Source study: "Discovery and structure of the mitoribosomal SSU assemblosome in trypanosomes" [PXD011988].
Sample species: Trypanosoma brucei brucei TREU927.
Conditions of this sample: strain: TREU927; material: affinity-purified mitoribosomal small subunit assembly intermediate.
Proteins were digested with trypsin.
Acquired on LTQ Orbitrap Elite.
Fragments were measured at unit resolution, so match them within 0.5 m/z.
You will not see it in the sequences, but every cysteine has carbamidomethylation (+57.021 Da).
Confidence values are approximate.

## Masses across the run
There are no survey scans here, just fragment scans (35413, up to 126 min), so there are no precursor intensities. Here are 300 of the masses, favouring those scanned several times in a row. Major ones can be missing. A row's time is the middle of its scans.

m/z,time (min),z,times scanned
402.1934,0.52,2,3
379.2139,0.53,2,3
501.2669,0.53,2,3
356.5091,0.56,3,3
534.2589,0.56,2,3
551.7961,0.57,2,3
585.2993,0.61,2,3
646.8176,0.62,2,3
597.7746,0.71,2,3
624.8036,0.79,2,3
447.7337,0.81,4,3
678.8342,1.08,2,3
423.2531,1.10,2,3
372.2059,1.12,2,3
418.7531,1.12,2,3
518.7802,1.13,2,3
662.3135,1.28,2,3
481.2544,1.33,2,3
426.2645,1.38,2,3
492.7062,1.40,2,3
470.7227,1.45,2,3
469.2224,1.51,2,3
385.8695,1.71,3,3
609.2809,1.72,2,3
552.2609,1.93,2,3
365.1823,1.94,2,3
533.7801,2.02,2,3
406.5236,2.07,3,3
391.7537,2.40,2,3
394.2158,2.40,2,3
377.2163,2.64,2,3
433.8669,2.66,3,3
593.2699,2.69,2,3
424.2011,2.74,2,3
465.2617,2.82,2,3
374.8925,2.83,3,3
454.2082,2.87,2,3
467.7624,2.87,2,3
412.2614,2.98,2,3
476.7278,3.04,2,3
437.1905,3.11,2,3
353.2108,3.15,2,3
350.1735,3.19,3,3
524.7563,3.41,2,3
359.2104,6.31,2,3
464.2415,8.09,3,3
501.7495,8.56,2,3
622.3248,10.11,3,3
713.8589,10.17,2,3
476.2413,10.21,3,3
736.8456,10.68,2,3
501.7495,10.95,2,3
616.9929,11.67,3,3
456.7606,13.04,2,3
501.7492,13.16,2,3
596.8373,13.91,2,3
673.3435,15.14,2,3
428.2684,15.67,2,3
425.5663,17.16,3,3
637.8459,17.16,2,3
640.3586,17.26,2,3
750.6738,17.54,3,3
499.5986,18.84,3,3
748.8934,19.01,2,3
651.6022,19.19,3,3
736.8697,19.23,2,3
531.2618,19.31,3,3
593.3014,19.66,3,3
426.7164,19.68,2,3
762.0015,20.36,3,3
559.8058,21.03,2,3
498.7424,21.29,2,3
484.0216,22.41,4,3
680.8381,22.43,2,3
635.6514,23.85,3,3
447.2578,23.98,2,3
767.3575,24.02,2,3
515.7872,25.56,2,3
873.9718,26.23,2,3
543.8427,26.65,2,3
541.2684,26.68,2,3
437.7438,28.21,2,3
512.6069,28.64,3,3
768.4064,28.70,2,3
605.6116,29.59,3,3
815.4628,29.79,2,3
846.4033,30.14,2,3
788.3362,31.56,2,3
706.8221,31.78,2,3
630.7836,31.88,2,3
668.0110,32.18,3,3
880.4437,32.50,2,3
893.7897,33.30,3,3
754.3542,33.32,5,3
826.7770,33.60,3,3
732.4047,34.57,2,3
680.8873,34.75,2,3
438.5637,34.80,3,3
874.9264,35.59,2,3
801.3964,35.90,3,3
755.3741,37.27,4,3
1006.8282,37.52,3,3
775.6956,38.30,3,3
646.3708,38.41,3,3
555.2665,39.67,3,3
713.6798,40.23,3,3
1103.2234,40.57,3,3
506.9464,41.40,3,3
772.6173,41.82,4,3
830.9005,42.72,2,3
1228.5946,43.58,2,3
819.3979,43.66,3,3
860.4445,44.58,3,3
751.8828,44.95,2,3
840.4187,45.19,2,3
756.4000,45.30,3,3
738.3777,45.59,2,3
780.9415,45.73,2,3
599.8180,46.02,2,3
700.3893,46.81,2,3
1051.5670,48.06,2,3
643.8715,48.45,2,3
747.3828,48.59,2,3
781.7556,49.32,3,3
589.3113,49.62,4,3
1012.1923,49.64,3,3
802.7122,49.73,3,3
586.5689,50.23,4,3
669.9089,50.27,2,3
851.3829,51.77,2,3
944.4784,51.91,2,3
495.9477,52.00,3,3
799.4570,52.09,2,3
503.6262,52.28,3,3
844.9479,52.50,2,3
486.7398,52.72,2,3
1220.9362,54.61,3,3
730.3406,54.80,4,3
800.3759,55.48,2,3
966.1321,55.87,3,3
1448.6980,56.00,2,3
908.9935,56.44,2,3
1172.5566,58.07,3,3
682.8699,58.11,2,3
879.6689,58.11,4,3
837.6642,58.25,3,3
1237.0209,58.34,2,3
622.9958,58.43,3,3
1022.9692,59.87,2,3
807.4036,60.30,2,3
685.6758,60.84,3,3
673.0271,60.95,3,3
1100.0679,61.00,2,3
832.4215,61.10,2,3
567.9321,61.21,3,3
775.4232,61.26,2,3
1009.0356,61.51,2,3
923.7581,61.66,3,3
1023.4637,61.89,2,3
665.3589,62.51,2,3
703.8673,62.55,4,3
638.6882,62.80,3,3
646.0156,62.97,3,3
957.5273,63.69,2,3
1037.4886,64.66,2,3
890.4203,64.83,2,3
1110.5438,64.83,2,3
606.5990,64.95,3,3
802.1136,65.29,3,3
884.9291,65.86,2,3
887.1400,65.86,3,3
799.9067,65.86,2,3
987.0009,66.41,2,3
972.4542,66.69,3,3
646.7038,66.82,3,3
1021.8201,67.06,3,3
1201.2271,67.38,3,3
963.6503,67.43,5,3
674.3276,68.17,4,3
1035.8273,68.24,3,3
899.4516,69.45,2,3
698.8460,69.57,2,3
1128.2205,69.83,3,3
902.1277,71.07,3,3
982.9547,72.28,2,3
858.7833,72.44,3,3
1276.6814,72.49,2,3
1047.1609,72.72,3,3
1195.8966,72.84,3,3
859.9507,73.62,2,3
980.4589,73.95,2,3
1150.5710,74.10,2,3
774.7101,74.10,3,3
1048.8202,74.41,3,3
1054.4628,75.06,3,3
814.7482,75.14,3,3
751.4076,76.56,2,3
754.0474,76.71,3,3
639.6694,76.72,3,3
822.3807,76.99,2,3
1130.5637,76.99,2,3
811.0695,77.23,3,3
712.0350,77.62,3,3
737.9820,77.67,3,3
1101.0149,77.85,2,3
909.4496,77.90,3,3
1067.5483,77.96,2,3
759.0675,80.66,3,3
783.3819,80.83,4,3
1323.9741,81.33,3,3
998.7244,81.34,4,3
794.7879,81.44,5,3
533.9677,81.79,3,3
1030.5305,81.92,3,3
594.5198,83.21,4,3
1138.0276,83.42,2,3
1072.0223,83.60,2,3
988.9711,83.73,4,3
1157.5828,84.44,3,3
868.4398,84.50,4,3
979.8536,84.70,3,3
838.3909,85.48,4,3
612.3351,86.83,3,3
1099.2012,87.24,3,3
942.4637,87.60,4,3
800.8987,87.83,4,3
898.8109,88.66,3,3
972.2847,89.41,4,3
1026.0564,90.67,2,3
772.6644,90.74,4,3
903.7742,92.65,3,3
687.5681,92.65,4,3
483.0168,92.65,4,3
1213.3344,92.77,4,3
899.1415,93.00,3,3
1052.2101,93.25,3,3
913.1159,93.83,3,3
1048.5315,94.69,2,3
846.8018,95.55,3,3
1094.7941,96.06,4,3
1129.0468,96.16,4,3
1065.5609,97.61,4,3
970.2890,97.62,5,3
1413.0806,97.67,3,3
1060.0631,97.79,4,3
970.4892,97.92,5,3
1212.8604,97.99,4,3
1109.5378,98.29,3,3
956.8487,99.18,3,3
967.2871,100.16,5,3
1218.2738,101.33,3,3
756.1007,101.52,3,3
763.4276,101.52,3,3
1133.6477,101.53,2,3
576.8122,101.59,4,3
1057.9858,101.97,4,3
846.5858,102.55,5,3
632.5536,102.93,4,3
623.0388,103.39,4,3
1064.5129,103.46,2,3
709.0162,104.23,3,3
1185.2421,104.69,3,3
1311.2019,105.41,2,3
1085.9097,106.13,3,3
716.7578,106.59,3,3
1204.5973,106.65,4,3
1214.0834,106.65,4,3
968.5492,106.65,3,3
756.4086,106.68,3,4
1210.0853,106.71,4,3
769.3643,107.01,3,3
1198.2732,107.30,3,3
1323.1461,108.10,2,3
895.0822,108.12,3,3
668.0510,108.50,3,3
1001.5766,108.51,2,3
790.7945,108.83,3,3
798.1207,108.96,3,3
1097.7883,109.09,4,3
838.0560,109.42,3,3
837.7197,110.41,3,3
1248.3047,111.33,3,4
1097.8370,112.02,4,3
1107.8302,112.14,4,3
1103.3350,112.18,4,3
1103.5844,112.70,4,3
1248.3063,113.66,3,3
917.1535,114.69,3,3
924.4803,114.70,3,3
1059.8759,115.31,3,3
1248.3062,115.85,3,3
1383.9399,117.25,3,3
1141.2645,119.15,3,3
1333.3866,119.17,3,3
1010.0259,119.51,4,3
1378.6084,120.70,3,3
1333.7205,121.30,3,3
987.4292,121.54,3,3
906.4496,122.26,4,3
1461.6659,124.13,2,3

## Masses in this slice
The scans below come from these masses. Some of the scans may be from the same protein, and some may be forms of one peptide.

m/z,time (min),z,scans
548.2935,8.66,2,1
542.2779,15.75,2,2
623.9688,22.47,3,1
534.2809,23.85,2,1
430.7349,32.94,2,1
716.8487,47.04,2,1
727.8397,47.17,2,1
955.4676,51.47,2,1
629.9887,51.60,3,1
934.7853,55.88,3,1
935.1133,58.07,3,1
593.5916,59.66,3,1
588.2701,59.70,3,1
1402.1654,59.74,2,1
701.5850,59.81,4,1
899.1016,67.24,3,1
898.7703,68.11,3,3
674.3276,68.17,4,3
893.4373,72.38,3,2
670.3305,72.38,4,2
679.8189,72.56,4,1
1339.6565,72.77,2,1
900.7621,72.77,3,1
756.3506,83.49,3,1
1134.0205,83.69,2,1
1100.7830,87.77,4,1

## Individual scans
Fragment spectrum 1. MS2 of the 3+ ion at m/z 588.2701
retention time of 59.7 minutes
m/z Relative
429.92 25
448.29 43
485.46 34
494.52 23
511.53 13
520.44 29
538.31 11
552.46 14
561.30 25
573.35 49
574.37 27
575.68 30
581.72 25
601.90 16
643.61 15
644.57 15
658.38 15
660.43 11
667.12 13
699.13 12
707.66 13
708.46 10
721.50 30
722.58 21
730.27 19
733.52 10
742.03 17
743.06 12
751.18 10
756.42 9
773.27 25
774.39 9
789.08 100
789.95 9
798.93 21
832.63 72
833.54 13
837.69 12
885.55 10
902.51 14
Peptide matches:
  VSDEAMGEDFVIPFGK plus a sodium ion in place of a proton (+21.982 Da), site not determined | 0.40
Protein: Pyruvate dehydrogenase E1 component subunit beta (Tb03.30P12.440, Q57ZD2), if the peptide is right
Interpreted peaks: 448.29 [y4] | 552.46 [b10^2] | 561.30 [y5] | 601.90 [b11^2] | 660.43 [y6] | 667.12 [y12^2] | 789.08 [y14^2] | 832.63 [y15^2]

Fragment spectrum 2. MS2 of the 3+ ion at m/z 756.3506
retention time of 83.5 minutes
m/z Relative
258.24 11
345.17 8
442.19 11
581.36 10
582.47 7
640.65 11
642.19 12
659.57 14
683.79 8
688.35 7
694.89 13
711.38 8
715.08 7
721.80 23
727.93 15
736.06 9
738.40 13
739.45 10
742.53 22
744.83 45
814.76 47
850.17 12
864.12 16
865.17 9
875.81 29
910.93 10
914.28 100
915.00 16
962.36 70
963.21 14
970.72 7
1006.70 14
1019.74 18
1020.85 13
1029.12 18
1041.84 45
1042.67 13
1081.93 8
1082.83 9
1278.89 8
Peptide matches:
  DDNPVVMLEHELMYGETFK | 0.90
Protein: Pyruvate dehydrogenase E1 component subunit beta (Tb03.30P12.440, Q57ZD2)
Interpreted peaks: 345.17 [b3] | 581.36 [y5] | 640.65 [b6 or b11^2] | 683.79 [y11-H2O^2] | 744.83 [y6] | 814.76 [y13^2] | 875.81 [y7] | 962.36 [y16^2] | 970.72 [y8-H2O]

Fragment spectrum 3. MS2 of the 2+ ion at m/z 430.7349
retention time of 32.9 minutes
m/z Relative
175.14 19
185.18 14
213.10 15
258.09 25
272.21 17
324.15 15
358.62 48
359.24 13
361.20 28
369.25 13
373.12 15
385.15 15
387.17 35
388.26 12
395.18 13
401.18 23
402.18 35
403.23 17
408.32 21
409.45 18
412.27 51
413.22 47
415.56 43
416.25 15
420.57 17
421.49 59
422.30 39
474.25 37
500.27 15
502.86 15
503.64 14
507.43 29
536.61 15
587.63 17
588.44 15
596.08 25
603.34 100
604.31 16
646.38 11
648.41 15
Peptide matches:
  SGIELWR | 0.99
Protein: Retrotransposon hot spot (RHS) protein, putative (25N24.150, Q585G9)
Interpreted peaks: 175.14 [y1] | 258.09 [b3] | 358.62 [y5^2] | 361.20 [y2] | 369.25 [b4-H2O] | 387.17 [b4] | 388.26 [b4 M+1] | 421.49 [precursor-H2O^2] | 474.25 [y3] | 500.27 [b5] | 603.34 [y4] | 604.31 [y4 M+1]

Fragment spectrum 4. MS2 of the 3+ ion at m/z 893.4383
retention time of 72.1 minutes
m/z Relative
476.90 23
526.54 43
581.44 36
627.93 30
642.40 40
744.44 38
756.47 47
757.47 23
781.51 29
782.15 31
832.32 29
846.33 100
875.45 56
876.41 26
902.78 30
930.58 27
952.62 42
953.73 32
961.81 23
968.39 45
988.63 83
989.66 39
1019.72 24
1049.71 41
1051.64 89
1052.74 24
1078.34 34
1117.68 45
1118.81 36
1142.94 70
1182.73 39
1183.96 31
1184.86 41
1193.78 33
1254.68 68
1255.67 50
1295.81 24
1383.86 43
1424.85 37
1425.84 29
Against scan 2, the neutral mass is about 411.26 Da heavier. The peaks in common include that scan's y5, y6 and y7. Shifted by that mass: that scan's b3 to 756.47 (b7 here).
Peptide matches:
  AAIRDDNPVVMLEHELMYGETFK | 0.99
Protein: Pyruvate dehydrogenase E1 component subunit beta (Tb03.30P12.440, Q57ZD2)
Interpreted peaks: 476.90 [b9^2] | 526.54 [b10^2] | 581.44 [y5] | 627.93 [y10^2] | 642.40 [b6] | 744.44 [y6] | 756.47 [b7] | 757.47 [b7 M+1] | 781.51 [b14^2] | 846.33 [b15^2 or y21^3] | 875.45 [y7] | 876.41 [y7 M+1] | 902.78 [b16^2] | 952.62 [b9] | 953.73 [b9 M+1] | 961.81 [y16^2] | 968.39 [b17^2] | 988.63 [y8] | 989.66 [y8 M+1] | 1049.71 [b18^2] | 1051.64 [b10] | 1052.74 [b10 M+1] | 1078.34 [b19^2] | 1117.68 [y9] | 1118.81 [y9 M+1] | 1142.94 [b20^2] | 1182.73 [b11] | 1254.68 [y10] | 1255.67 [y10 M+1] | 1295.81 [b12] | 1383.86 [y11] | 1424.85 [b13] | 1425.84 [b13 M+1]

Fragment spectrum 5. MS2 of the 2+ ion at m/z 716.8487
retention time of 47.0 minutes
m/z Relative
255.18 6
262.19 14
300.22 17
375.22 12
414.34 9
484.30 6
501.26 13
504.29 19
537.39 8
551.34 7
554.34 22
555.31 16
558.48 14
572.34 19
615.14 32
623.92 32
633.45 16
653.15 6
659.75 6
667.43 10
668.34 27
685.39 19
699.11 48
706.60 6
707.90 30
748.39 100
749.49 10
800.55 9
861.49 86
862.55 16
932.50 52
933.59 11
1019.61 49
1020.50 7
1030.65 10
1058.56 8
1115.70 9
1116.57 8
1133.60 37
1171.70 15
Peptide matches:
  DALNSAIDEELSR | 0.99
Protein: Pyruvate dehydrogenase E1 component subunit beta (Tb03.30P12.440, Q57ZD2)
Interpreted peaks: 262.19 [y2] | 300.22 [b3] | 375.22 [y3] | 414.34 [b4] | 484.30 [b5-NH3] | 501.26 [b5] | 504.29 [y4] | 554.34 [b6-H2O] | 558.48 [y10-H2O^2] | 572.34 [b6] | 623.92 [y11^2] | 633.45 [y5] | 659.75 [y12^2] | 667.43 [b7-H2O] | 668.34 [b7-NH3] | 685.39 [b7] | 707.90 [precursor-H2O^2] | 748.39 [y6] | 749.49 [y6 M+1] | 800.55 [b8] | 861.49 [y7] | 862.55 [y7 M+1] | 932.50 [y8] | 933.59 [y8 M+1] | 1019.61 [y9] | 1020.50 [y9 M+1] | 1058.56 [b10] | 1133.60 [y10] | 1171.70 [b11]

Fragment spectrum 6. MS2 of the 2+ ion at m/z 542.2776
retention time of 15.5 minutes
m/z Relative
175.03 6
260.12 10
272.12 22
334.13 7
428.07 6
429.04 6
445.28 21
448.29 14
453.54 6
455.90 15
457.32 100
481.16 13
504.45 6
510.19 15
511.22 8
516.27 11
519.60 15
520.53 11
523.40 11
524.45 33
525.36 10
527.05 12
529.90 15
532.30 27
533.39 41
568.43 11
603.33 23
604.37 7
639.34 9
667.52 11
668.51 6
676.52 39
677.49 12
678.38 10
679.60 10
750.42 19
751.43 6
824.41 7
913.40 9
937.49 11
Peptide matches:
  GLYM[Oxidation]SAGQLK | 0.99
Protein: Pyruvate dehydrogenase E1 component subunit beta (Tb03.30P12.440, Q57ZD2)
Interpreted peaks: 260.12 [y2] | 334.13 [b3] | 445.28 [y4] | 457.32 [y8^2] | 481.16 [b4] | 516.27 [y5] | 533.39 [precursor-H2O^2] | 603.33 [y6] | 604.37 [y6 M+1] | 639.34 [b6] | 750.42 [y7] | 751.43 [y7 M+1] | 824.41 [b8] | 913.40 [y8] | 937.49 [b9]

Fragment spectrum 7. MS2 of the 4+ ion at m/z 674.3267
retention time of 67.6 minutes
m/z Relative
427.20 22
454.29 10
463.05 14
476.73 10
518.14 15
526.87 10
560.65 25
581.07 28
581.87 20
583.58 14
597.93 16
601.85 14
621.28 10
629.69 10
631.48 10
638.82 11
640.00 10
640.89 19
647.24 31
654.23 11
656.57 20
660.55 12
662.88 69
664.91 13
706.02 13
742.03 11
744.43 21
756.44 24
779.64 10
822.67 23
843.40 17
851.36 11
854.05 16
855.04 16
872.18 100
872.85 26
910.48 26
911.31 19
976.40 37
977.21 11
Relative to scan 4, the neutral mass is about 15.98 Da heavier. The peaks in common include scan 4's b7 and y6. Moved by the same mass, divided by the ion's charge: that scan's b16^2 to 910.48, b17^2 to 976.40.
Peptide matches:
  AAIRDDNPVVM[Oxidation]LEHELMYGETFK | 0.95
Protein: Pyruvate dehydrogenase E1 component subunit beta (Tb03.30P12.440, Q57ZD2)
Interpreted peaks: 647.24 [y16^3] | 656.57 [b12^2] | 744.43 [y6] | 756.44 [b7] | 822.67 [y13^2] | 854.05 [b15^2] | 872.18 [y14^2] | 910.48 [b16^2] | 976.40 [b17^2]

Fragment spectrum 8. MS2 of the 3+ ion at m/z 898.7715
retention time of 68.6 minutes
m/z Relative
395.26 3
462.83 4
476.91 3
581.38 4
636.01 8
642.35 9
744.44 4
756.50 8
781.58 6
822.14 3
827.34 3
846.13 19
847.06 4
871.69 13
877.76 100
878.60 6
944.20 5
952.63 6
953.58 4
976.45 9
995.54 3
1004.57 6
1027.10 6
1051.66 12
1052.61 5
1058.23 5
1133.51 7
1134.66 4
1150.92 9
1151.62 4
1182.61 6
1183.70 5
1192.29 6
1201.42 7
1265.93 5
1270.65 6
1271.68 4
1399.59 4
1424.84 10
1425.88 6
Same neutral mass as scan 7, in a different charge state. A modification may sit on another residue here, which would move the fragments between the two sites. Shared peaks include that scan's b7, b17^2, y6 and y14^2.
Peptide matches:
  AAIRDDNPVVMLEHELM[Oxidation]YGETFK | 0.99
Protein: Pyruvate dehydrogenase E1 component subunit beta (Tb03.30P12.440, Q57ZD2)
Interpreted peaks: 476.91 [b9^2] | 581.38 [y5] | 636.01 [y10^2] | 642.35 [b6] | 744.44 [y6] | 756.50 [b7] | 781.58 [b14^2] | 846.13 [b15^2] | 871.69 [y14^2] | 952.63 [b9] | 953.58 [b9 M+1] | 976.45 [b17^2] | 1004.57 [y8] | 1027.10 [y17^2] | 1051.66 [b10] | 1052.61 [b10 M+1] | 1133.51 [y9] | 1134.66 [y9 M+1] | 1150.92 [b20^2] | 1182.61 [b11] | 1183.70 [b11 M+1] | 1192.29 [b21-H2O^2] | 1201.42 [b21^2] | 1270.65 [y10] | 1271.68 [y10 M+1] | 1399.59 [y11] | 1424.84 [b13] | 1425.88 [b13 M+1]

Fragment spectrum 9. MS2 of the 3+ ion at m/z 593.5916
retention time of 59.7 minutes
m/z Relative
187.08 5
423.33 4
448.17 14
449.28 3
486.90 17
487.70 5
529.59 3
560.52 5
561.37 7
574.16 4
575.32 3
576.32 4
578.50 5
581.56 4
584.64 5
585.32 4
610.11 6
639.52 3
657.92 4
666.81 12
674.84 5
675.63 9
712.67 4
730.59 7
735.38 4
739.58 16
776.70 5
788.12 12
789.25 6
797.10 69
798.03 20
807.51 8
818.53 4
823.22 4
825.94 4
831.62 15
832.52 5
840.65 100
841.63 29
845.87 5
Peptide matches:
  VSDEAMGEDFVIPFGK with a calcium ion in place of two protons (+37.947 Da); the site is not settled | 0.90
Protein: Pyruvate dehydrogenase E1 component subunit beta (Tb03.30P12.440, Q57ZD2)
Interpreted peaks: 448.17 [y4] | 449.28 [y4 M+1] | 486.90 [b9^2] | 561.37 [y5] | 639.52 [y11^2] | 674.84 [y12^2] | 739.58 [y13^2] | 788.12 [y14-H2O^2 or b14^2] | 797.10 [y14^2] | 807.51 [y7] | 831.62 [y15-H2O^2] | 840.65 [y15^2]

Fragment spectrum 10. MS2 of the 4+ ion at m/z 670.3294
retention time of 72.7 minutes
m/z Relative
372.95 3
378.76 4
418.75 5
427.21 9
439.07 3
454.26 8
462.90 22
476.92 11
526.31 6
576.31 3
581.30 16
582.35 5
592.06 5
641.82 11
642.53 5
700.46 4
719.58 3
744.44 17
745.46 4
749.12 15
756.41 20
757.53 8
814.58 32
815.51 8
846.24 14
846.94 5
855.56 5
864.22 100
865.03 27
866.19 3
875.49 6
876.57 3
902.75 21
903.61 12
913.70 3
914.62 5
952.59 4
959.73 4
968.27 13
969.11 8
The same neutral mass as scan 4, in a different charge state. The peaks in common include scan 4's b9, b9^2, b10^2, b16^2, b17^2, y5, y6 and y7.
Peptide matches:
  AAIRDDNPVVMLEHELMYGETFK | 0.99
Protein: Pyruvate dehydrogenase E1 component subunit beta (Tb03.30P12.440, Q57ZD2)
Interpreted peaks: 378.76 [b7^2] | 427.21 [b8^2] | 476.92 [b9^2] | 526.31 [b10^2] | 581.30 [y5] | 582.35 [y5 M+1] | 592.06 [b11^2] | 641.82 [y16^3] | 642.53 [b6] | 744.44 [y6] | 745.46 [y6 M+1] | 749.12 [y12^2] | 756.41 [b7] | 757.53 [b7 M+1] | 814.58 [y13^2] | 846.24 [b15^2 or y21^3] | 864.22 [y14^2] | 875.49 [y7] | 876.57 [y7 M+1] | 902.75 [b16^2] | 913.70 [y15^2] | 952.59 [b9] | 968.27 [b17^2]

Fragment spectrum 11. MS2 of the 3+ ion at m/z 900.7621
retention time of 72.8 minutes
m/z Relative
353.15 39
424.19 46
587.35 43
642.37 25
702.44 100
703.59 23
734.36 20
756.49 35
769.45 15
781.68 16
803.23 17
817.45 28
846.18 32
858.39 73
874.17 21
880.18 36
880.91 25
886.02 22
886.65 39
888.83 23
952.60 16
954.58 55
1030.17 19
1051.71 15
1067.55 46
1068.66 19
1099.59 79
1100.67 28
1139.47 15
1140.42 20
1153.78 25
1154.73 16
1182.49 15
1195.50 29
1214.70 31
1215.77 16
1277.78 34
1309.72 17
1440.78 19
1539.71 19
Peptide matches:
  AAIRDDNPVVMLEHELMYGETFK and a sodium ion in place of a proton (+21.982 Da), position not fixed by the fragments | 0.40
Protein: Pyruvate dehydrogenase E1 component subunit beta (Tb03.30P12.440, Q57ZD2), if the peptide is right
Interpreted peaks: 642.37 [b6] | 756.49 [b7] | 769.45 [b20^3] | 781.68 [b14^2] | 803.23 [b21^3] | 858.39 [y7-NH3] | 952.60 [b9] | 1030.17 [y17^2] | 1051.71 [b10 or b18-H2O^2] | 1139.47 [y9] | 1153.78 [b20^2] | 1182.49 [b11] | 1195.50 [b21-NH3^2 or b21-H2O^2] | 1277.78 [b22^2]

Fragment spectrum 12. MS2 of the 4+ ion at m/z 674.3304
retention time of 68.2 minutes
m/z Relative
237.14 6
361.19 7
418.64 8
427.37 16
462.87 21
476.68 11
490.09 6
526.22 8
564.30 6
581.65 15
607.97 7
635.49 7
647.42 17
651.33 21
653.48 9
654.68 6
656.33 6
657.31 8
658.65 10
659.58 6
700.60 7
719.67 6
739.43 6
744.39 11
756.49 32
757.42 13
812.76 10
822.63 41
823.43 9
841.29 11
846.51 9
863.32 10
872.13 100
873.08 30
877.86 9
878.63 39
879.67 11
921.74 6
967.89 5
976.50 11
Same neutral mass as scan 8, at another charge and at about the same time. Recurring here: scan 8's b7, y6 and y14^2.
Peptide matches:
  AAIRDDNPVVMLEHELM[Oxidation]YGETFK | 0.50
  AAIRDDNPVVM[Oxidation]LEHELMYGETFK | 0.35
Protein: Pyruvate dehydrogenase E1 component subunit beta (Tb03.30P12.440, Q57ZD2)
Interpreted peaks (best match): 427.37 [b8^2] | 581.65 [y14^3 or y5] | 647.42 [y16^3] | 651.33 [b17^3] | 700.60 [y11^2] | 739.43 [b7-NH3] | 744.39 [y6] | 756.49 [b7] | 757.42 [b7 M+1] | 822.63 [y13^2] | 872.13 [y14^2] | 921.74 [y15^2]

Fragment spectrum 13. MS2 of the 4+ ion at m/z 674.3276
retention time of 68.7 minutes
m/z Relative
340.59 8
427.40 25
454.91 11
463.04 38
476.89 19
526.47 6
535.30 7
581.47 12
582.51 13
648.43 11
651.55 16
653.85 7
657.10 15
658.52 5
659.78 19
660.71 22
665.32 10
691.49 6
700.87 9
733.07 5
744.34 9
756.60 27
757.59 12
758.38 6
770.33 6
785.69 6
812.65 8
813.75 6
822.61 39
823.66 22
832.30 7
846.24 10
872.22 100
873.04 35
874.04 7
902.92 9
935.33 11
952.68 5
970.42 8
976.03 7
The same precursor as scan 7. A modification may sit on another residue here, which would move the fragments between the two sites. The peaks in common include that scan's b7, b17^2, y6, y13^2 and y14^2.
Peptide matches:
  AAIRDDNPVVMLEHELM[Oxidation]YGETFK | 0.75
  AAIRDDNPVVM[Oxidation]LEHELMYGETFK | 0.15
Protein: Pyruvate dehydrogenase E1 component subunit beta (Tb03.30P12.440, Q57ZD2)
Interpreted peaks (best match): 427.40 [b8^2] | 476.89 [b9^2] | 526.47 [b10^2] | 581.47 [y5] | 648.43 [b12^2] | 691.49 [y11-H2O^2] | 744.34 [y6] | 756.60 [b7] | 757.59 [b7 M+1] | 822.61 [y13^2] | 846.24 [b15^2] | 872.22 [y14^2] | 902.92 [b16^2] | 952.68 [b9] | 970.42 [y16^2] | 976.03 [b17^2]

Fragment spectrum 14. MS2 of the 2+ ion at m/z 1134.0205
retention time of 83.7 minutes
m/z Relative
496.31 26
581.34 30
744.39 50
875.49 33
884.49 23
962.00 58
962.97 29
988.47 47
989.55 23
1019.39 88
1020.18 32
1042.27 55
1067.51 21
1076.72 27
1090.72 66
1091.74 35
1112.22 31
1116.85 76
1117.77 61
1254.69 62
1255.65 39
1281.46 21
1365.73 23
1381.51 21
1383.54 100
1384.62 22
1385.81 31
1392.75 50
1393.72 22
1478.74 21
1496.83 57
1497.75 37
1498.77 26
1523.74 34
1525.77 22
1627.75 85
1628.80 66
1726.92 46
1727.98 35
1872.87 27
Same neutral mass as scan 2, at another charge and at about the same time. The peaks in common include scan 2's y5, y6, y7 and y16^2.
Peptide matches:
  DDNPVVMLEHELMYGETFK | 0.99
Protein: Pyruvate dehydrogenase E1 component subunit beta (Tb03.30P12.440, Q57ZD2)
Interpreted peaks: 581.34 [y5] | 744.39 [y6] | 875.49 [y7] | 884.49 [b8] | 962.00 [y16^2] | 988.47 [y8] | 989.55 [y8 M+1] | 1019.39 [y17^2] | 1067.51 [y18-H2O^2] | 1076.72 [y18^2] | 1254.69 [y10] | 1255.65 [y10 M+1] | 1365.73 [y11-H2O] | 1383.54 [y11] | 1384.62 [y11 M+1] | 1392.75 [b12] | 1393.72 [b12 M+1] | 1478.74 [y12-H2O] | 1496.83 [y12] | 1497.75 [y12 M+1] | 1523.74 [b13] | 1627.75 [y13] | 1628.80 [y13 M+1] | 1726.92 [y14] | 1727.98 [y14 M+1] | 1872.87 [b16]

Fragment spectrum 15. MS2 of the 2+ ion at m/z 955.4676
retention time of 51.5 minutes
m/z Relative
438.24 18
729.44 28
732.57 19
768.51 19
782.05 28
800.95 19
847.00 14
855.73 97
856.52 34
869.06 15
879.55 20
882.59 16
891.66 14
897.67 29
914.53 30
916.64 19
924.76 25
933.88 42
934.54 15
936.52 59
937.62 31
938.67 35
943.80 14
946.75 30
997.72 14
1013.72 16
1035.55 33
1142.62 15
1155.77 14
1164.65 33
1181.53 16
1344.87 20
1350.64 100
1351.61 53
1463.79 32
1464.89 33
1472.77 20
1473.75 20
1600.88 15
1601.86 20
Peptide matches:
  TVFVLGEEVGQYQGAYK with a sodium ion in place of a proton (+21.982 Da) (unlocalised) | 0.90
Protein: Pyruvate dehydrogenase E1 component subunit beta (Tb03.30P12.440, Q57ZD2)
Interpreted peaks: 438.24 [y4] | 729.44 [y6] | 732.57 [y13^2] | 768.51 [b7] | 782.05 [y14^2] | 855.73 [y15^2] | 879.55 [b8-H2O] | 914.53 [y8] | 946.75 [precursor-H2O^2] | 1013.72 [y9] | 1035.55 [b10-H2O] | 1142.62 [y10] | 1164.65 [b11-NH3] | 1181.53 [b11] | 1344.87 [b12] | 1350.64 [y12] | 1351.61 [y12 M+1] | 1463.79 [y13] | 1464.89 [y13 M+1] | 1472.77 [b13] | 1473.75 [b13 M+1] | 1600.88 [b15]

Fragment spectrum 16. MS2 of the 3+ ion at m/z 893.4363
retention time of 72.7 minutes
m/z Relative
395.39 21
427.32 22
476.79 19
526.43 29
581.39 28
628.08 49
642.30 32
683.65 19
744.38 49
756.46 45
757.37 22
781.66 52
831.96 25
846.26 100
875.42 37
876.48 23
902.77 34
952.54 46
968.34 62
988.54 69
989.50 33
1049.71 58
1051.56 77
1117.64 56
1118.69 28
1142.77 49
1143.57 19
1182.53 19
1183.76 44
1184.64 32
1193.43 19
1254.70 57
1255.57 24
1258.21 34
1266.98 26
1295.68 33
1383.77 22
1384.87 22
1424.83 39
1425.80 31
Same neutral mass as scan 10, in a different charge state and at about the same time. Shared peaks include that scan's b9, b9^2, b10^2, b16^2, b17^2, y5, y6 and y7.
Peptide matches:
  AAIRDDNPVVMLEHELMYGETFK | 0.99
Protein: Pyruvate dehydrogenase E1 component subunit beta (Tb03.30P12.440, Q57ZD2)
Interpreted peaks: 395.39 [y3 or b4-NH3] | 427.32 [b8^2] | 476.79 [b9^2] | 526.43 [b10^2] | 581.39 [y5] | 628.08 [y10^2] | 642.30 [b6] | 744.38 [y6] | 756.46 [b7] | 757.37 [b7 M+1] | 781.66 [b14^2] | 846.26 [b15^2 or y21^3] | 875.42 [y7] | 876.48 [y7 M+1] | 902.77 [b16^2] | 952.54 [b9] | 968.34 [b17^2] | 988.54 [y8] | 989.50 [y8 M+1] | 1049.71 [b18^2] | 1051.56 [b10] | 1117.64 [y9] | 1118.69 [y9 M+1] | 1142.77 [b20^2] | 1182.53 [b11] | 1193.43 [b21^2] | 1254.70 [y10] | 1255.57 [y10 M+1] | 1266.98 [b22^2] | 1295.68 [b12] | 1383.77 [y11] | 1384.87 [y11 M+1] | 1424.83 [b13] | 1425.80 [b13 M+1]

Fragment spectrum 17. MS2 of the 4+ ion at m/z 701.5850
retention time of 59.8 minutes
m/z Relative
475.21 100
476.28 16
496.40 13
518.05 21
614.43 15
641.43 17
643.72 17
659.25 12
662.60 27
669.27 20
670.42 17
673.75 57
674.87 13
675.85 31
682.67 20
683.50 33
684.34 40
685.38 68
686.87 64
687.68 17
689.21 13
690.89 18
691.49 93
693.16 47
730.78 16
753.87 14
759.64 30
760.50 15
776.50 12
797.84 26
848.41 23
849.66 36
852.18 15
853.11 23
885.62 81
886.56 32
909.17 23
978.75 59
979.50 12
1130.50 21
Peptide matches:
  GPN[Deamidated]GASAGVGAQHSQCFAAWYASIPGLK | 0.40
  GPNGASAGVGAQHSQ[Deamidated]CFAAWYASIPGLK | 0.15
  GPNGASAGVGAQ[Deamidated]HSQCFAAWYASIPGLK | 0.05
Protein: Pyruvate dehydrogenase E1 component subunit beta (Tb03.30P12.440, Q57ZD2), if the peptide is right
Interpreted peaks (best match): 518.05 [y9^2] | 614.43 [y6] | 662.60 [y12^2] | 685.38 [y7] | 848.41 [y8] | 849.66 [b18^2 or y15^2] | 885.62 [b19^2] | 978.75 [b20^2]

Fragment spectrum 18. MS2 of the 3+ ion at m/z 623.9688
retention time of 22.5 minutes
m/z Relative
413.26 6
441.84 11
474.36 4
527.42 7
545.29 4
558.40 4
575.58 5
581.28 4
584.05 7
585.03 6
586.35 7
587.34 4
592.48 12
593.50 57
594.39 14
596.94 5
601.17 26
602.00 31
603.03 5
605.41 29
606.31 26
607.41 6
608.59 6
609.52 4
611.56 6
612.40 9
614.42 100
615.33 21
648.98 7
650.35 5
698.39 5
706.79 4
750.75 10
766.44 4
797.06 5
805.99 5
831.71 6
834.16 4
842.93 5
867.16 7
Peptide matches:
  HATREDDIDNEINSIK | 0.90
Protein: Retrotransposon hot spot (RHS) protein, putative (25N24.150, Q585G9)
Interpreted peaks: 527.42 [b9^2] | 805.99 [b14^2] | 867.16 [y15^2]

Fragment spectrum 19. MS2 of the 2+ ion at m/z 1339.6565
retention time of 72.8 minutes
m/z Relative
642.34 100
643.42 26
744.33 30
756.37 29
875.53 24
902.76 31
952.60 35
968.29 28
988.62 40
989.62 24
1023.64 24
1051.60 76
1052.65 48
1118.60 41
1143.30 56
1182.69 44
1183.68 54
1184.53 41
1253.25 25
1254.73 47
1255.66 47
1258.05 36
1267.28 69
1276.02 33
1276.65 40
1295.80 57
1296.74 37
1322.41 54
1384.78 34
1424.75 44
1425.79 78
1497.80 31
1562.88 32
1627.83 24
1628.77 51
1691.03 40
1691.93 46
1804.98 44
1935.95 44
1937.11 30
Same neutral mass as scan 4, at another charge. Recurring here: that scan's b12, b13, b16^2, b17^2, y6, y7, y8 and y10.
Peptide matches:
  AAIRDDNPVVMLEHELMYGETFK | 0.90
Protein: Pyruvate dehydrogenase E1 component subunit beta (Tb03.30P12.440, Q57ZD2)
Interpreted peaks: 642.34 [b6] | 643.42 [b6 M+1] | 744.33 [y6] | 756.37 [b7] | 875.53 [y7] | 902.76 [b16^2] | 952.60 [b9] | 968.29 [b17^2] | 988.62 [y8] | 989.62 [y8 M+1] | 1023.64 [a10] | 1051.60 [b10] | 1052.65 [b10 M+1] | 1182.69 [b11] | 1254.73 [y10] | 1255.66 [y10 M+1] | 1295.80 [b12] | 1296.74 [b12 M+1] | 1424.75 [b13] | 1627.83 [y13] | 1691.03 [b15] | 1691.93 [b15 M+1]

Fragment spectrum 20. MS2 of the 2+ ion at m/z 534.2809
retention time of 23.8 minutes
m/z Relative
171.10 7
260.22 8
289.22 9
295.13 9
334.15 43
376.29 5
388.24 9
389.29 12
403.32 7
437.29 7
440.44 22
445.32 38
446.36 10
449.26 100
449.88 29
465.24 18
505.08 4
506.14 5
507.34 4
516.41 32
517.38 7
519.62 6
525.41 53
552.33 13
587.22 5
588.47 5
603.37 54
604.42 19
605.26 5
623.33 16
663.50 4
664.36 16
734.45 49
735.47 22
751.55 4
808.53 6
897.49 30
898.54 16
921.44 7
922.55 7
Compared with scan 6, this peptide measures about 15.99 Da lighter. The peaks in common include scan 6's b3, y2, y4, y5 and y6. Shifted by that mass: scan 6's b4 to 465.24, b6 to 623.33, b8 to 808.53, b9 to 921.44, y7 to 734.45.
Peptide matches:
  GLYMSAGQLK | 0.99
Protein: Pyruvate dehydrogenase E1 component subunit beta (Tb03.30P12.440, Q57ZD2)
Interpreted peaks: 171.10 [b2] | 260.22 [y2] | 334.15 [b3] | 388.24 [y3] | 437.29 [a4] | 440.44 [y8-H2O^2] | 445.32 [y4] | 446.36 [y4 M+1] | 449.26 [y8^2] | 465.24 [b4] | 516.41 [y5] | 517.38 [y5 M+1] | 525.41 [precursor-H2O^2] | 552.33 [b5] | 603.37 [y6] | 604.42 [y6 M+1] | 623.33 [b6] | 734.45 [y7] | 735.47 [y7 M+1] | 808.53 [b8] | 897.49 [y8] | 898.54 [y8 M+1] | 921.44 [b9]

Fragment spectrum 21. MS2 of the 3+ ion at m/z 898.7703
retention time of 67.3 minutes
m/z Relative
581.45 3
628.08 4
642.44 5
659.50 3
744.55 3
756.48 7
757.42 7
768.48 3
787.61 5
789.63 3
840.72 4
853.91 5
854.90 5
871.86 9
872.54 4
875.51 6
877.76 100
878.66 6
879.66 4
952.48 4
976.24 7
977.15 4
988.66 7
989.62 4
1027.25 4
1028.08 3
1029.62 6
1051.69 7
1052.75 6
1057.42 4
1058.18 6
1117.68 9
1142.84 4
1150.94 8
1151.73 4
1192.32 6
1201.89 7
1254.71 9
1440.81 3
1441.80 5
The same precursor as scan 8. A modification may sit on another residue here, which would move the fragments between the two sites. Shared peaks include scan 8's b7, b9, b10, b17^2, y5, y6, y14^2 and y17^2.
Peptide matches:
  AAIRDDNPVVM[Oxidation]LEHELMYGETFK | 0.99
Protein: Pyruvate dehydrogenase E1 component subunit beta (Tb03.30P12.440, Q57ZD2)
Interpreted peaks: 581.45 [y5] | 642.44 [b6] | 744.55 [y6] | 756.48 [b7] | 789.63 [b14^2] | 871.86 [y14^2] | 875.51 [y7] | 952.48 [b9] | 976.24 [b17^2] | 988.66 [y8] | 989.62 [y8 M+1] | 1027.25 [y17^2] | 1051.69 [b10] | 1052.75 [b10 M+1] | 1117.68 [y9] | 1254.71 [y10] | 1440.81 [b13]

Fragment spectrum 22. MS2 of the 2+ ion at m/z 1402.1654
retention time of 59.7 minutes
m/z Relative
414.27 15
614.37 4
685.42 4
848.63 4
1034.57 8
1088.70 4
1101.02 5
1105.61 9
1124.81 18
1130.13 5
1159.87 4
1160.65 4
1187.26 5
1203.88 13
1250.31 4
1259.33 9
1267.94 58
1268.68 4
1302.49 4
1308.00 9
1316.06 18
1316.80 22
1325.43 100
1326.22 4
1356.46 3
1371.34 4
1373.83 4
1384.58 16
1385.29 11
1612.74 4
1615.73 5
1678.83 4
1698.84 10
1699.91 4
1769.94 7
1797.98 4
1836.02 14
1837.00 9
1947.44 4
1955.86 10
Peptide matches:
  GPNGASAGVGAQHSQ[Deamidated]CFAAWYASIPGLK | 0.55
  GPN[Deamidated]GASAGVGAQHSQCFAAWYASIPGLK | 0.10
Protein: Pyruvate dehydrogenase E1 component subunit beta (Tb03.30P12.440, Q57ZD2), if the peptide is right
Interpreted peaks (best match): 414.27 [y4] | 614.37 [y6] | 685.42 [y7] | 848.63 [y8] | 1034.57 [y9] | 1088.70 [y10-NH3] | 1105.61 [y10] | 1124.81 [y21^2] | 1203.88 [y23^2] | 1259.33 [y25-H2O^2] | 1267.94 [y25^2] | 1302.49 [b15-H2O] | 1316.06 [y26-H2O^2] | 1325.43 [y26^2] | 1373.83 [y27^2] | 1612.74 [y14] | 1698.84 [b18] | 1769.94 [b19] | 1955.86 [b20]

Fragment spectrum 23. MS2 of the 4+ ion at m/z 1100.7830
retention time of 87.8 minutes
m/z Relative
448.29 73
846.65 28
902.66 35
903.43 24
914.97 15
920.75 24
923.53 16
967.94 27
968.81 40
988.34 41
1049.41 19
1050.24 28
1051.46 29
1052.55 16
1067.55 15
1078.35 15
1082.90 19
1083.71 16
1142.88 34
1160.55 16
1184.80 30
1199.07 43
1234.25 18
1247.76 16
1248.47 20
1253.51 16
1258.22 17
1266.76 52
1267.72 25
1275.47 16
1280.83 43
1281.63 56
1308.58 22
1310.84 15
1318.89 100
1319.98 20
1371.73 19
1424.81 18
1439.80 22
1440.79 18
Compared with scan 19, this peptide measures about 1721.80 Da heavier. The peaks in common include that scan's b13, b16^2 and b17^2.
Peptide matches:
  AAIRDDNPVVMLEHELMYGETFKVSDEAMGEDFVIPFGK | 0.90
Protein: Pyruvate dehydrogenase E1 component subunit beta (Tb03.30P12.440, Q57ZD2)
Interpreted peaks: 448.29 [y4] | 902.66 [b16^2] | 920.75 [b24^3] | 967.94 [b17^2] | 1049.41 [b18^2] | 1051.46 [y9 or b10] | 1078.35 [b19^2] | 1142.88 [b20^2] | 1160.55 [b31^3] | 1247.76 [b33^3 or y33-H2O^3] | 1266.76 [b22^2] | 1280.83 [b34^3] | 1310.84 [y12] | 1424.81 [b13] | 1439.80 [y13] | 1440.79 [y13 M+1]

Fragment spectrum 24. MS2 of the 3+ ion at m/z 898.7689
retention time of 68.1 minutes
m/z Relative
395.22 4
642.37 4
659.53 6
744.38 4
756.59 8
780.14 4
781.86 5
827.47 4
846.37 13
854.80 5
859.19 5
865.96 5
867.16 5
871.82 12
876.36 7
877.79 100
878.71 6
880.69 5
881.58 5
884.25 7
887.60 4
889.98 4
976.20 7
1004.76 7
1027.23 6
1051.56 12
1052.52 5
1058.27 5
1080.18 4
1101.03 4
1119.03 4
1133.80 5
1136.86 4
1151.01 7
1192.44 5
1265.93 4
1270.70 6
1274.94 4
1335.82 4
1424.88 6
Same precursor as scan 21. A modification may sit on another residue here, which would move the fragments between the two sites. The peaks in common include scan 21's b6, b7, b10, b17^2, y6, y14^2 and y17^2.
Peptide matches:
  AAIRDDNPVVMLEHELM[Oxidation]YGETFK | 0.90
Protein: Pyruvate dehydrogenase E1 component subunit beta (Tb03.30P12.440, Q57ZD2)
Interpreted peaks: 642.37 [b6] | 744.38 [y6] | 756.59 [b7] | 781.86 [b14^2] | 846.37 [b15^2] | 871.82 [y14^2] | 976.20 [b17^2] | 1004.76 [y8] | 1027.23 [y17^2] | 1051.56 [b10] | 1052.52 [b10 M+1] | 1270.70 [y10] | 1274.94 [b22^2] | 1424.88 [b13]

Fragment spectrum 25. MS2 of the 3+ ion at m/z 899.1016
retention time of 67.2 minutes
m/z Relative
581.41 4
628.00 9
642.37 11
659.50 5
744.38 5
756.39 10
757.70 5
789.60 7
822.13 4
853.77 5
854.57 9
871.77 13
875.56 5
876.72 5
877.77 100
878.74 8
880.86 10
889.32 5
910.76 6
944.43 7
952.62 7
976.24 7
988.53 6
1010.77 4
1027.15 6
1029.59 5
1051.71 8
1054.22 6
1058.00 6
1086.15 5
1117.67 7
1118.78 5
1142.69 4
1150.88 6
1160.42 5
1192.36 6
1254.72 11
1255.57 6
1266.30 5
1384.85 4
Peptide matches:
  AAIRDDNPVVM[Oxidation]LEHELMYGETFK via the M+1 peak | 0.98
Protein: Pyruvate dehydrogenase E1 component subunit beta (Tb03.30P12.440, Q57ZD2)
Interpreted peaks: 581.41 [y5] | 628.00 [y10^2] | 642.37 [b6] | 744.38 [y6] | 756.39 [b7] | 789.60 [b14^2] | 871.77 [y14^2] | 875.56 [y7] | 910.76 [b16^2] | 952.62 [b9] | 976.24 [b17^2] | 988.53 [y8] | 1027.15 [y17^2] | 1051.71 [b10] | 1086.15 [b19^2] | 1117.67 [y9] | 1118.78 [y9 M+1] | 1150.88 [b20^2] | 1254.72 [y10] | 1255.57 [y10 M+1]

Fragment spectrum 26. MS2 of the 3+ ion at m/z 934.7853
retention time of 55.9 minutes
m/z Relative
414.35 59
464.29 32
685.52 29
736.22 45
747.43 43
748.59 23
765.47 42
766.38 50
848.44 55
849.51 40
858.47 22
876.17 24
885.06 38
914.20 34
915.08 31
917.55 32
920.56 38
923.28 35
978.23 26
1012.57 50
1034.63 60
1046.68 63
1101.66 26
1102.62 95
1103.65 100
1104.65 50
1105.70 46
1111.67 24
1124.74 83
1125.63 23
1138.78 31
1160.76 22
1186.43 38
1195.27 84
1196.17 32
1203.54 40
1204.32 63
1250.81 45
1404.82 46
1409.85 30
Peptide matches:
  GPNGASAGVGAQHSQCFAAWYASIPGLK | 0.90
Protein: Pyruvate dehydrogenase E1 component subunit beta (Tb03.30P12.440, Q57ZD2)
Interpreted peaks: 414.35 [y4] | 685.52 [y7] | 848.44 [y8] | 876.17 [b19-H2O^2] | 885.06 [b19^2] | 978.23 [b20^2] | 1034.63 [y9] | 1046.68 [y19^2] | 1105.70 [y10] | 1124.74 [y21^2] | 1138.78 [b23^2] | 1195.27 [b24^2] | 1203.54 [y23^2]

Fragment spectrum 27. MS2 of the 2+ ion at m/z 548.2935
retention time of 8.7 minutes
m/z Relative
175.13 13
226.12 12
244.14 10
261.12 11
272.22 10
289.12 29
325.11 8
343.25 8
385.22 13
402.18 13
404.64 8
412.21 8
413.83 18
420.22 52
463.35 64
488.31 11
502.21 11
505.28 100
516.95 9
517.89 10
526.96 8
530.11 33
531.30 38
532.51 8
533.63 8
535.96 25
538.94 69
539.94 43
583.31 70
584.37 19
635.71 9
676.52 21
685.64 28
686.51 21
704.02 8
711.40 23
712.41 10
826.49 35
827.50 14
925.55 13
Peptide matches:
  GLVDKYGTSR | 0.99
Protein: Pyruvate dehydrogenase E1 component subunit beta (Tb03.30P12.440, Q57ZD2)
Interpreted peaks: 175.13 [y1] | 244.14 [y2-H2O] | 385.22 [b4] | 402.18 [y4-H2O] | 404.64 [y7-H2O^2] | 413.83 [y7^2] | 420.22 [y4] | 463.35 [y8^2] | 538.94 [precursor-H2O^2] | 583.31 [y5] | 584.37 [y5 M+1] | 676.52 [b6] | 711.40 [y6] | 712.41 [y6 M+1] | 826.49 [y7] | 827.50 [y7 M+1] | 925.55 [y8]

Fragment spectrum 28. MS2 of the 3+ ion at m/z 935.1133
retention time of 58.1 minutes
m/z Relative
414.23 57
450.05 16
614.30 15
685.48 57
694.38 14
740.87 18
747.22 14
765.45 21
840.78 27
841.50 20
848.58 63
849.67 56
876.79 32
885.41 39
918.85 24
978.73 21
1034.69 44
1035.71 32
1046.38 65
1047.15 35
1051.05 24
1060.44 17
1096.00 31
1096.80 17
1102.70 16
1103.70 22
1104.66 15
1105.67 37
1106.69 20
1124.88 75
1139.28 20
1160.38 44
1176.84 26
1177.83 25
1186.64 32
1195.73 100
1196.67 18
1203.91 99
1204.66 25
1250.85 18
Peptide matches:
  GPNGASAGVGAQHSQ[Deamidated]CFAAWYASIPGLK | 0.35
  GPN[Deamidated]GASAGVGAQHSQCFAAWYASIPGLK | 0.30
Protein: Pyruvate dehydrogenase E1 component subunit beta (Tb03.30P12.440, Q57ZD2), if the peptide is right
Interpreted peaks (best match): 414.23 [y4] | 685.48 [y7] | 694.38 [b9-NH3] | 740.87 [b16^2] | 848.58 [y8] | 885.41 [b19^2] | 918.85 [y16^2] | 978.73 [b20^2] | 1034.69 [y9] | 1035.71 [y9 M+1] | 1051.05 [b21-H2O^2] | 1060.44 [b21^2] | 1105.67 [y10] | 1106.69 [y10 M+1] | 1124.88 [y21^2] | 1139.28 [b23^2] | 1176.84 [y11] | 1186.64 [b24-H2O^2] | 1195.73 [b24^2] | 1203.91 [y23^2]

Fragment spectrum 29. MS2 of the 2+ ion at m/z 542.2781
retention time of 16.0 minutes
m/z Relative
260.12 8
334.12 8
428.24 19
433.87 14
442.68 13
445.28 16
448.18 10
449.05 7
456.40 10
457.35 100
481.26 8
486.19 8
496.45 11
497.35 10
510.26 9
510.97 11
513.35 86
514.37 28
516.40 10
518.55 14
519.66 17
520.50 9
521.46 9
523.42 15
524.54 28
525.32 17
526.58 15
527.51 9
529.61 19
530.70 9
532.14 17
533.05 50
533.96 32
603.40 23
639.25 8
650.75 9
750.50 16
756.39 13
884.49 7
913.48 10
The same precursor as scan 6. Recurring here: that scan's b6, y2, y4, y5, y6, y7, y8 and y8^2.
Peptide matches:
  GLYM[Oxidation]SAGQLK | 0.99
Protein: Pyruvate dehydrogenase E1 component subunit beta (Tb03.30P12.440, Q57ZD2)
Interpreted peaks: 260.12 [y2] | 334.12 [b3] | 428.24 [y4-NH3] | 445.28 [y4] | 457.35 [y8^2] | 481.26 [b4] | 516.40 [y5] | 533.05 [precursor-H2O^2] | 603.40 [y6] | 639.25 [b6] | 750.50 [y7] | 913.48 [y8]

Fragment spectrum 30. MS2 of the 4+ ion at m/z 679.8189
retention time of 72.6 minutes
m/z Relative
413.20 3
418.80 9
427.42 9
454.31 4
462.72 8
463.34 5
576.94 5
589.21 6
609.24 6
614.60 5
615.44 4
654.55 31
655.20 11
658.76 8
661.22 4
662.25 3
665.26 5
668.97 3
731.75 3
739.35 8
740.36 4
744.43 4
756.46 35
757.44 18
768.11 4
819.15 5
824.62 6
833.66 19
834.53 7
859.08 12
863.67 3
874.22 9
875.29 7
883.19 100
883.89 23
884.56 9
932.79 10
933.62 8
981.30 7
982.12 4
Peptide matches:
  AAIRDDNPVVMLEHELMYGETFK with a potassium ion in place of a proton (+37.956 Da); the site is not settled | 0.40
Protein: Pyruvate dehydrogenase E1 component subunit beta (Tb03.30P12.440, Q57ZD2), if the peptide is right
Interpreted peaks: 427.42 [b8^2] | 654.55 [y16^3] | 739.35 [b7-NH3] | 740.36 [b7-NH3 M+1] | 744.43 [y6] | 756.46 [b7] | 757.44 [b7 M+1] | 768.11 [y12^2] | 833.66 [y13^2] | 859.08 [y21^3] | 874.22 [y14-H2O^2 or y14-NH3^2] | 883.19 [y14^2] | 932.79 [y15^2]

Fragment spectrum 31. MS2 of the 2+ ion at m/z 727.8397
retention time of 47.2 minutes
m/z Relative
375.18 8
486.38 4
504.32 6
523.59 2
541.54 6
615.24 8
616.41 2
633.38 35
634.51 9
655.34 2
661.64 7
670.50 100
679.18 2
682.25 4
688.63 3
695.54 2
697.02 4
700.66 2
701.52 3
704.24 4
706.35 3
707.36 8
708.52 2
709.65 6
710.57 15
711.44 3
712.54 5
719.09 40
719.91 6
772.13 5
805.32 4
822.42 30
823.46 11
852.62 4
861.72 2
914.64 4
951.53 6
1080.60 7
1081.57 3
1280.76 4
Peptide matches: no reliable match

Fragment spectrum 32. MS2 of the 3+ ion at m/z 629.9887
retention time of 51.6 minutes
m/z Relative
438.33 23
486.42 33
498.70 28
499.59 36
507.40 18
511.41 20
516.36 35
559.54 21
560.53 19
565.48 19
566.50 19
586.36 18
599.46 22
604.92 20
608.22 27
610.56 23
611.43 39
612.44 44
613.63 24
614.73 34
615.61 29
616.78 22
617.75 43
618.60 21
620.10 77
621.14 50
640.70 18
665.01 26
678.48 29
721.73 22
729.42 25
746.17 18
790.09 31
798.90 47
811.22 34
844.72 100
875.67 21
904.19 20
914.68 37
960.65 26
Compared with scan 15, the neutral mass is about 21.98 Da lighter. Recurring here: that scan's y4, y6 and y8. Shifted by that mass, divided by the ion's charge: scan 15's y13^2 to 721.73, y15^2 to 844.72.
Peptide matches:
  TVFVLGEEVGQYQGAYK | 0.99
Protein: Pyruvate dehydrogenase E1 component subunit beta (Tb03.30P12.440, Q57ZD2)
Interpreted peaks: 438.33 [y4] | 507.40 [y9^2 or b10-H2O^2] | 516.36 [b10^2] | 599.46 [b6-H2O] | 665.01 [y12^2] | 721.73 [y13^2] | 729.42 [y6] | 790.09 [b15^2] | 844.72 [y15^2] | 875.67 [b8] | 914.68 [y8]

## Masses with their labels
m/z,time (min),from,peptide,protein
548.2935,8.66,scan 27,GLVDKYGTSR,Tb03.30P12.440
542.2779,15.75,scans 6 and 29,GLYM[Oxidation]SAGQLK,Tb03.30P12.440
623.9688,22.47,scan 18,HATREDDIDNEINSIK,25N24.150
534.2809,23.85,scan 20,GLYMSAGQLK,Tb03.30P12.440
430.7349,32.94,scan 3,SGIELWR,25N24.150
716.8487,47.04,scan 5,DALNSAIDEELSR,Tb03.30P12.440
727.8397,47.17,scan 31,unassigned,-
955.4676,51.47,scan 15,TVFVLGEEVGQYQGAYK + a sodium ion in place of a proton (+21.982 Da) (site open),Tb03.30P12.440
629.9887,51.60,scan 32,TVFVLGEEVGQYQGAYK,Tb03.30P12.440
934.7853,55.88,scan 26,GPNGASAGVGAQHSQCFAAWYASIPGLK,Tb03.30P12.440
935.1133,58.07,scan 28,GPNGASAGVGAQHSQ[Deamidated]CFAAWYASIPGLK (only a guess),"Tb03.30P12.440, if the peptide is right"
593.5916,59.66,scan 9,"VSDEAMGEDFVIPFGK plus a calcium ion in place of two protons (+37.947 Da), site not determined",Tb03.30P12.440
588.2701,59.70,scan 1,"VSDEAMGEDFVIPFGK and a sodium ion in place of a proton (+21.982 Da), position not fixed by the fragments (only a guess)","Tb03.30P12.440, if the peptide is right"
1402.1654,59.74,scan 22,GPNGASAGVGAQHSQ[Deamidated]CFAAWYASIPGLK (uncertain),"Tb03.30P12.440, if the peptide is right"
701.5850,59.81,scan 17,GPN[Deamidated]GASAGVGAQHSQCFAAWYASIPGLK (only a guess),"Tb03.30P12.440, if the peptide is right"
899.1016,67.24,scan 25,AAIRDDNPVVM[Oxidation]LEHELMYGETFK via the M+1 peak,Tb03.30P12.440
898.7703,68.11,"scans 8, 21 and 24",AAIRDDNPVVMLEHELM[Oxidation]YGETFK,Tb03.30P12.440
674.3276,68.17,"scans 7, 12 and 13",AAIRDDNPVVM[Oxidation]LEHELMYGETFK,Tb03.30P12.440
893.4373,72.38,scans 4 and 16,AAIRDDNPVVMLEHELMYGETFK,Tb03.30P12.440
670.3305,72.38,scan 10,AAIRDDNPVVMLEHELMYGETFK,Tb03.30P12.440
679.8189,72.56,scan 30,AAIRDDNPVVMLEHELMYGETFK + a potassium ion in place of a proton (+37.956 Da) (site open) (only a guess),"Tb03.30P12.440, if the peptide is right"
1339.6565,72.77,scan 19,AAIRDDNPVVMLEHELMYGETFK,Tb03.30P12.440
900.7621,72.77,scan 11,"AAIRDDNPVVMLEHELMYGETFK plus a sodium ion in place of a proton (+21.982 Da), site not determined (only a guess)","Tb03.30P12.440, if the peptide is right"
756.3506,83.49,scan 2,DDNPVVMLEHELMYGETFK,Tb03.30P12.440
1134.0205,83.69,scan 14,DDNPVVMLEHELMYGETFK,Tb03.30P12.440
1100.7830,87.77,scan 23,AAIRDDNPVVMLEHELMYGETFKVSDEAMGEDFVIPFGK,Tb03.30P12.440

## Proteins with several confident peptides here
- Scans 2, 4, 5, 6, 7, 8, 9, 10, 12, 13, 14, 15, 16, 19, 20, 21, 23, 24, 25, 26, 27, 29 and 32: 9 peptides of Pyruvate dehydrogenase E1 component subunit beta (Tb03.30P12.440, Q57ZD2). These scans cover residues 27-39, 42-58, 62-71, 120-129, 136-163 and 179-217 of its 348 residues. Scans 1, 11, 17, 22, 28 and 30 may belong here too.
- Scans 3 and 18: 2 peptides of Retrotransposon hot spot (RHS) protein, putative (25N24.150, Q585G9). These scans cover residues 150-156 and 351-366 of its 674 residues.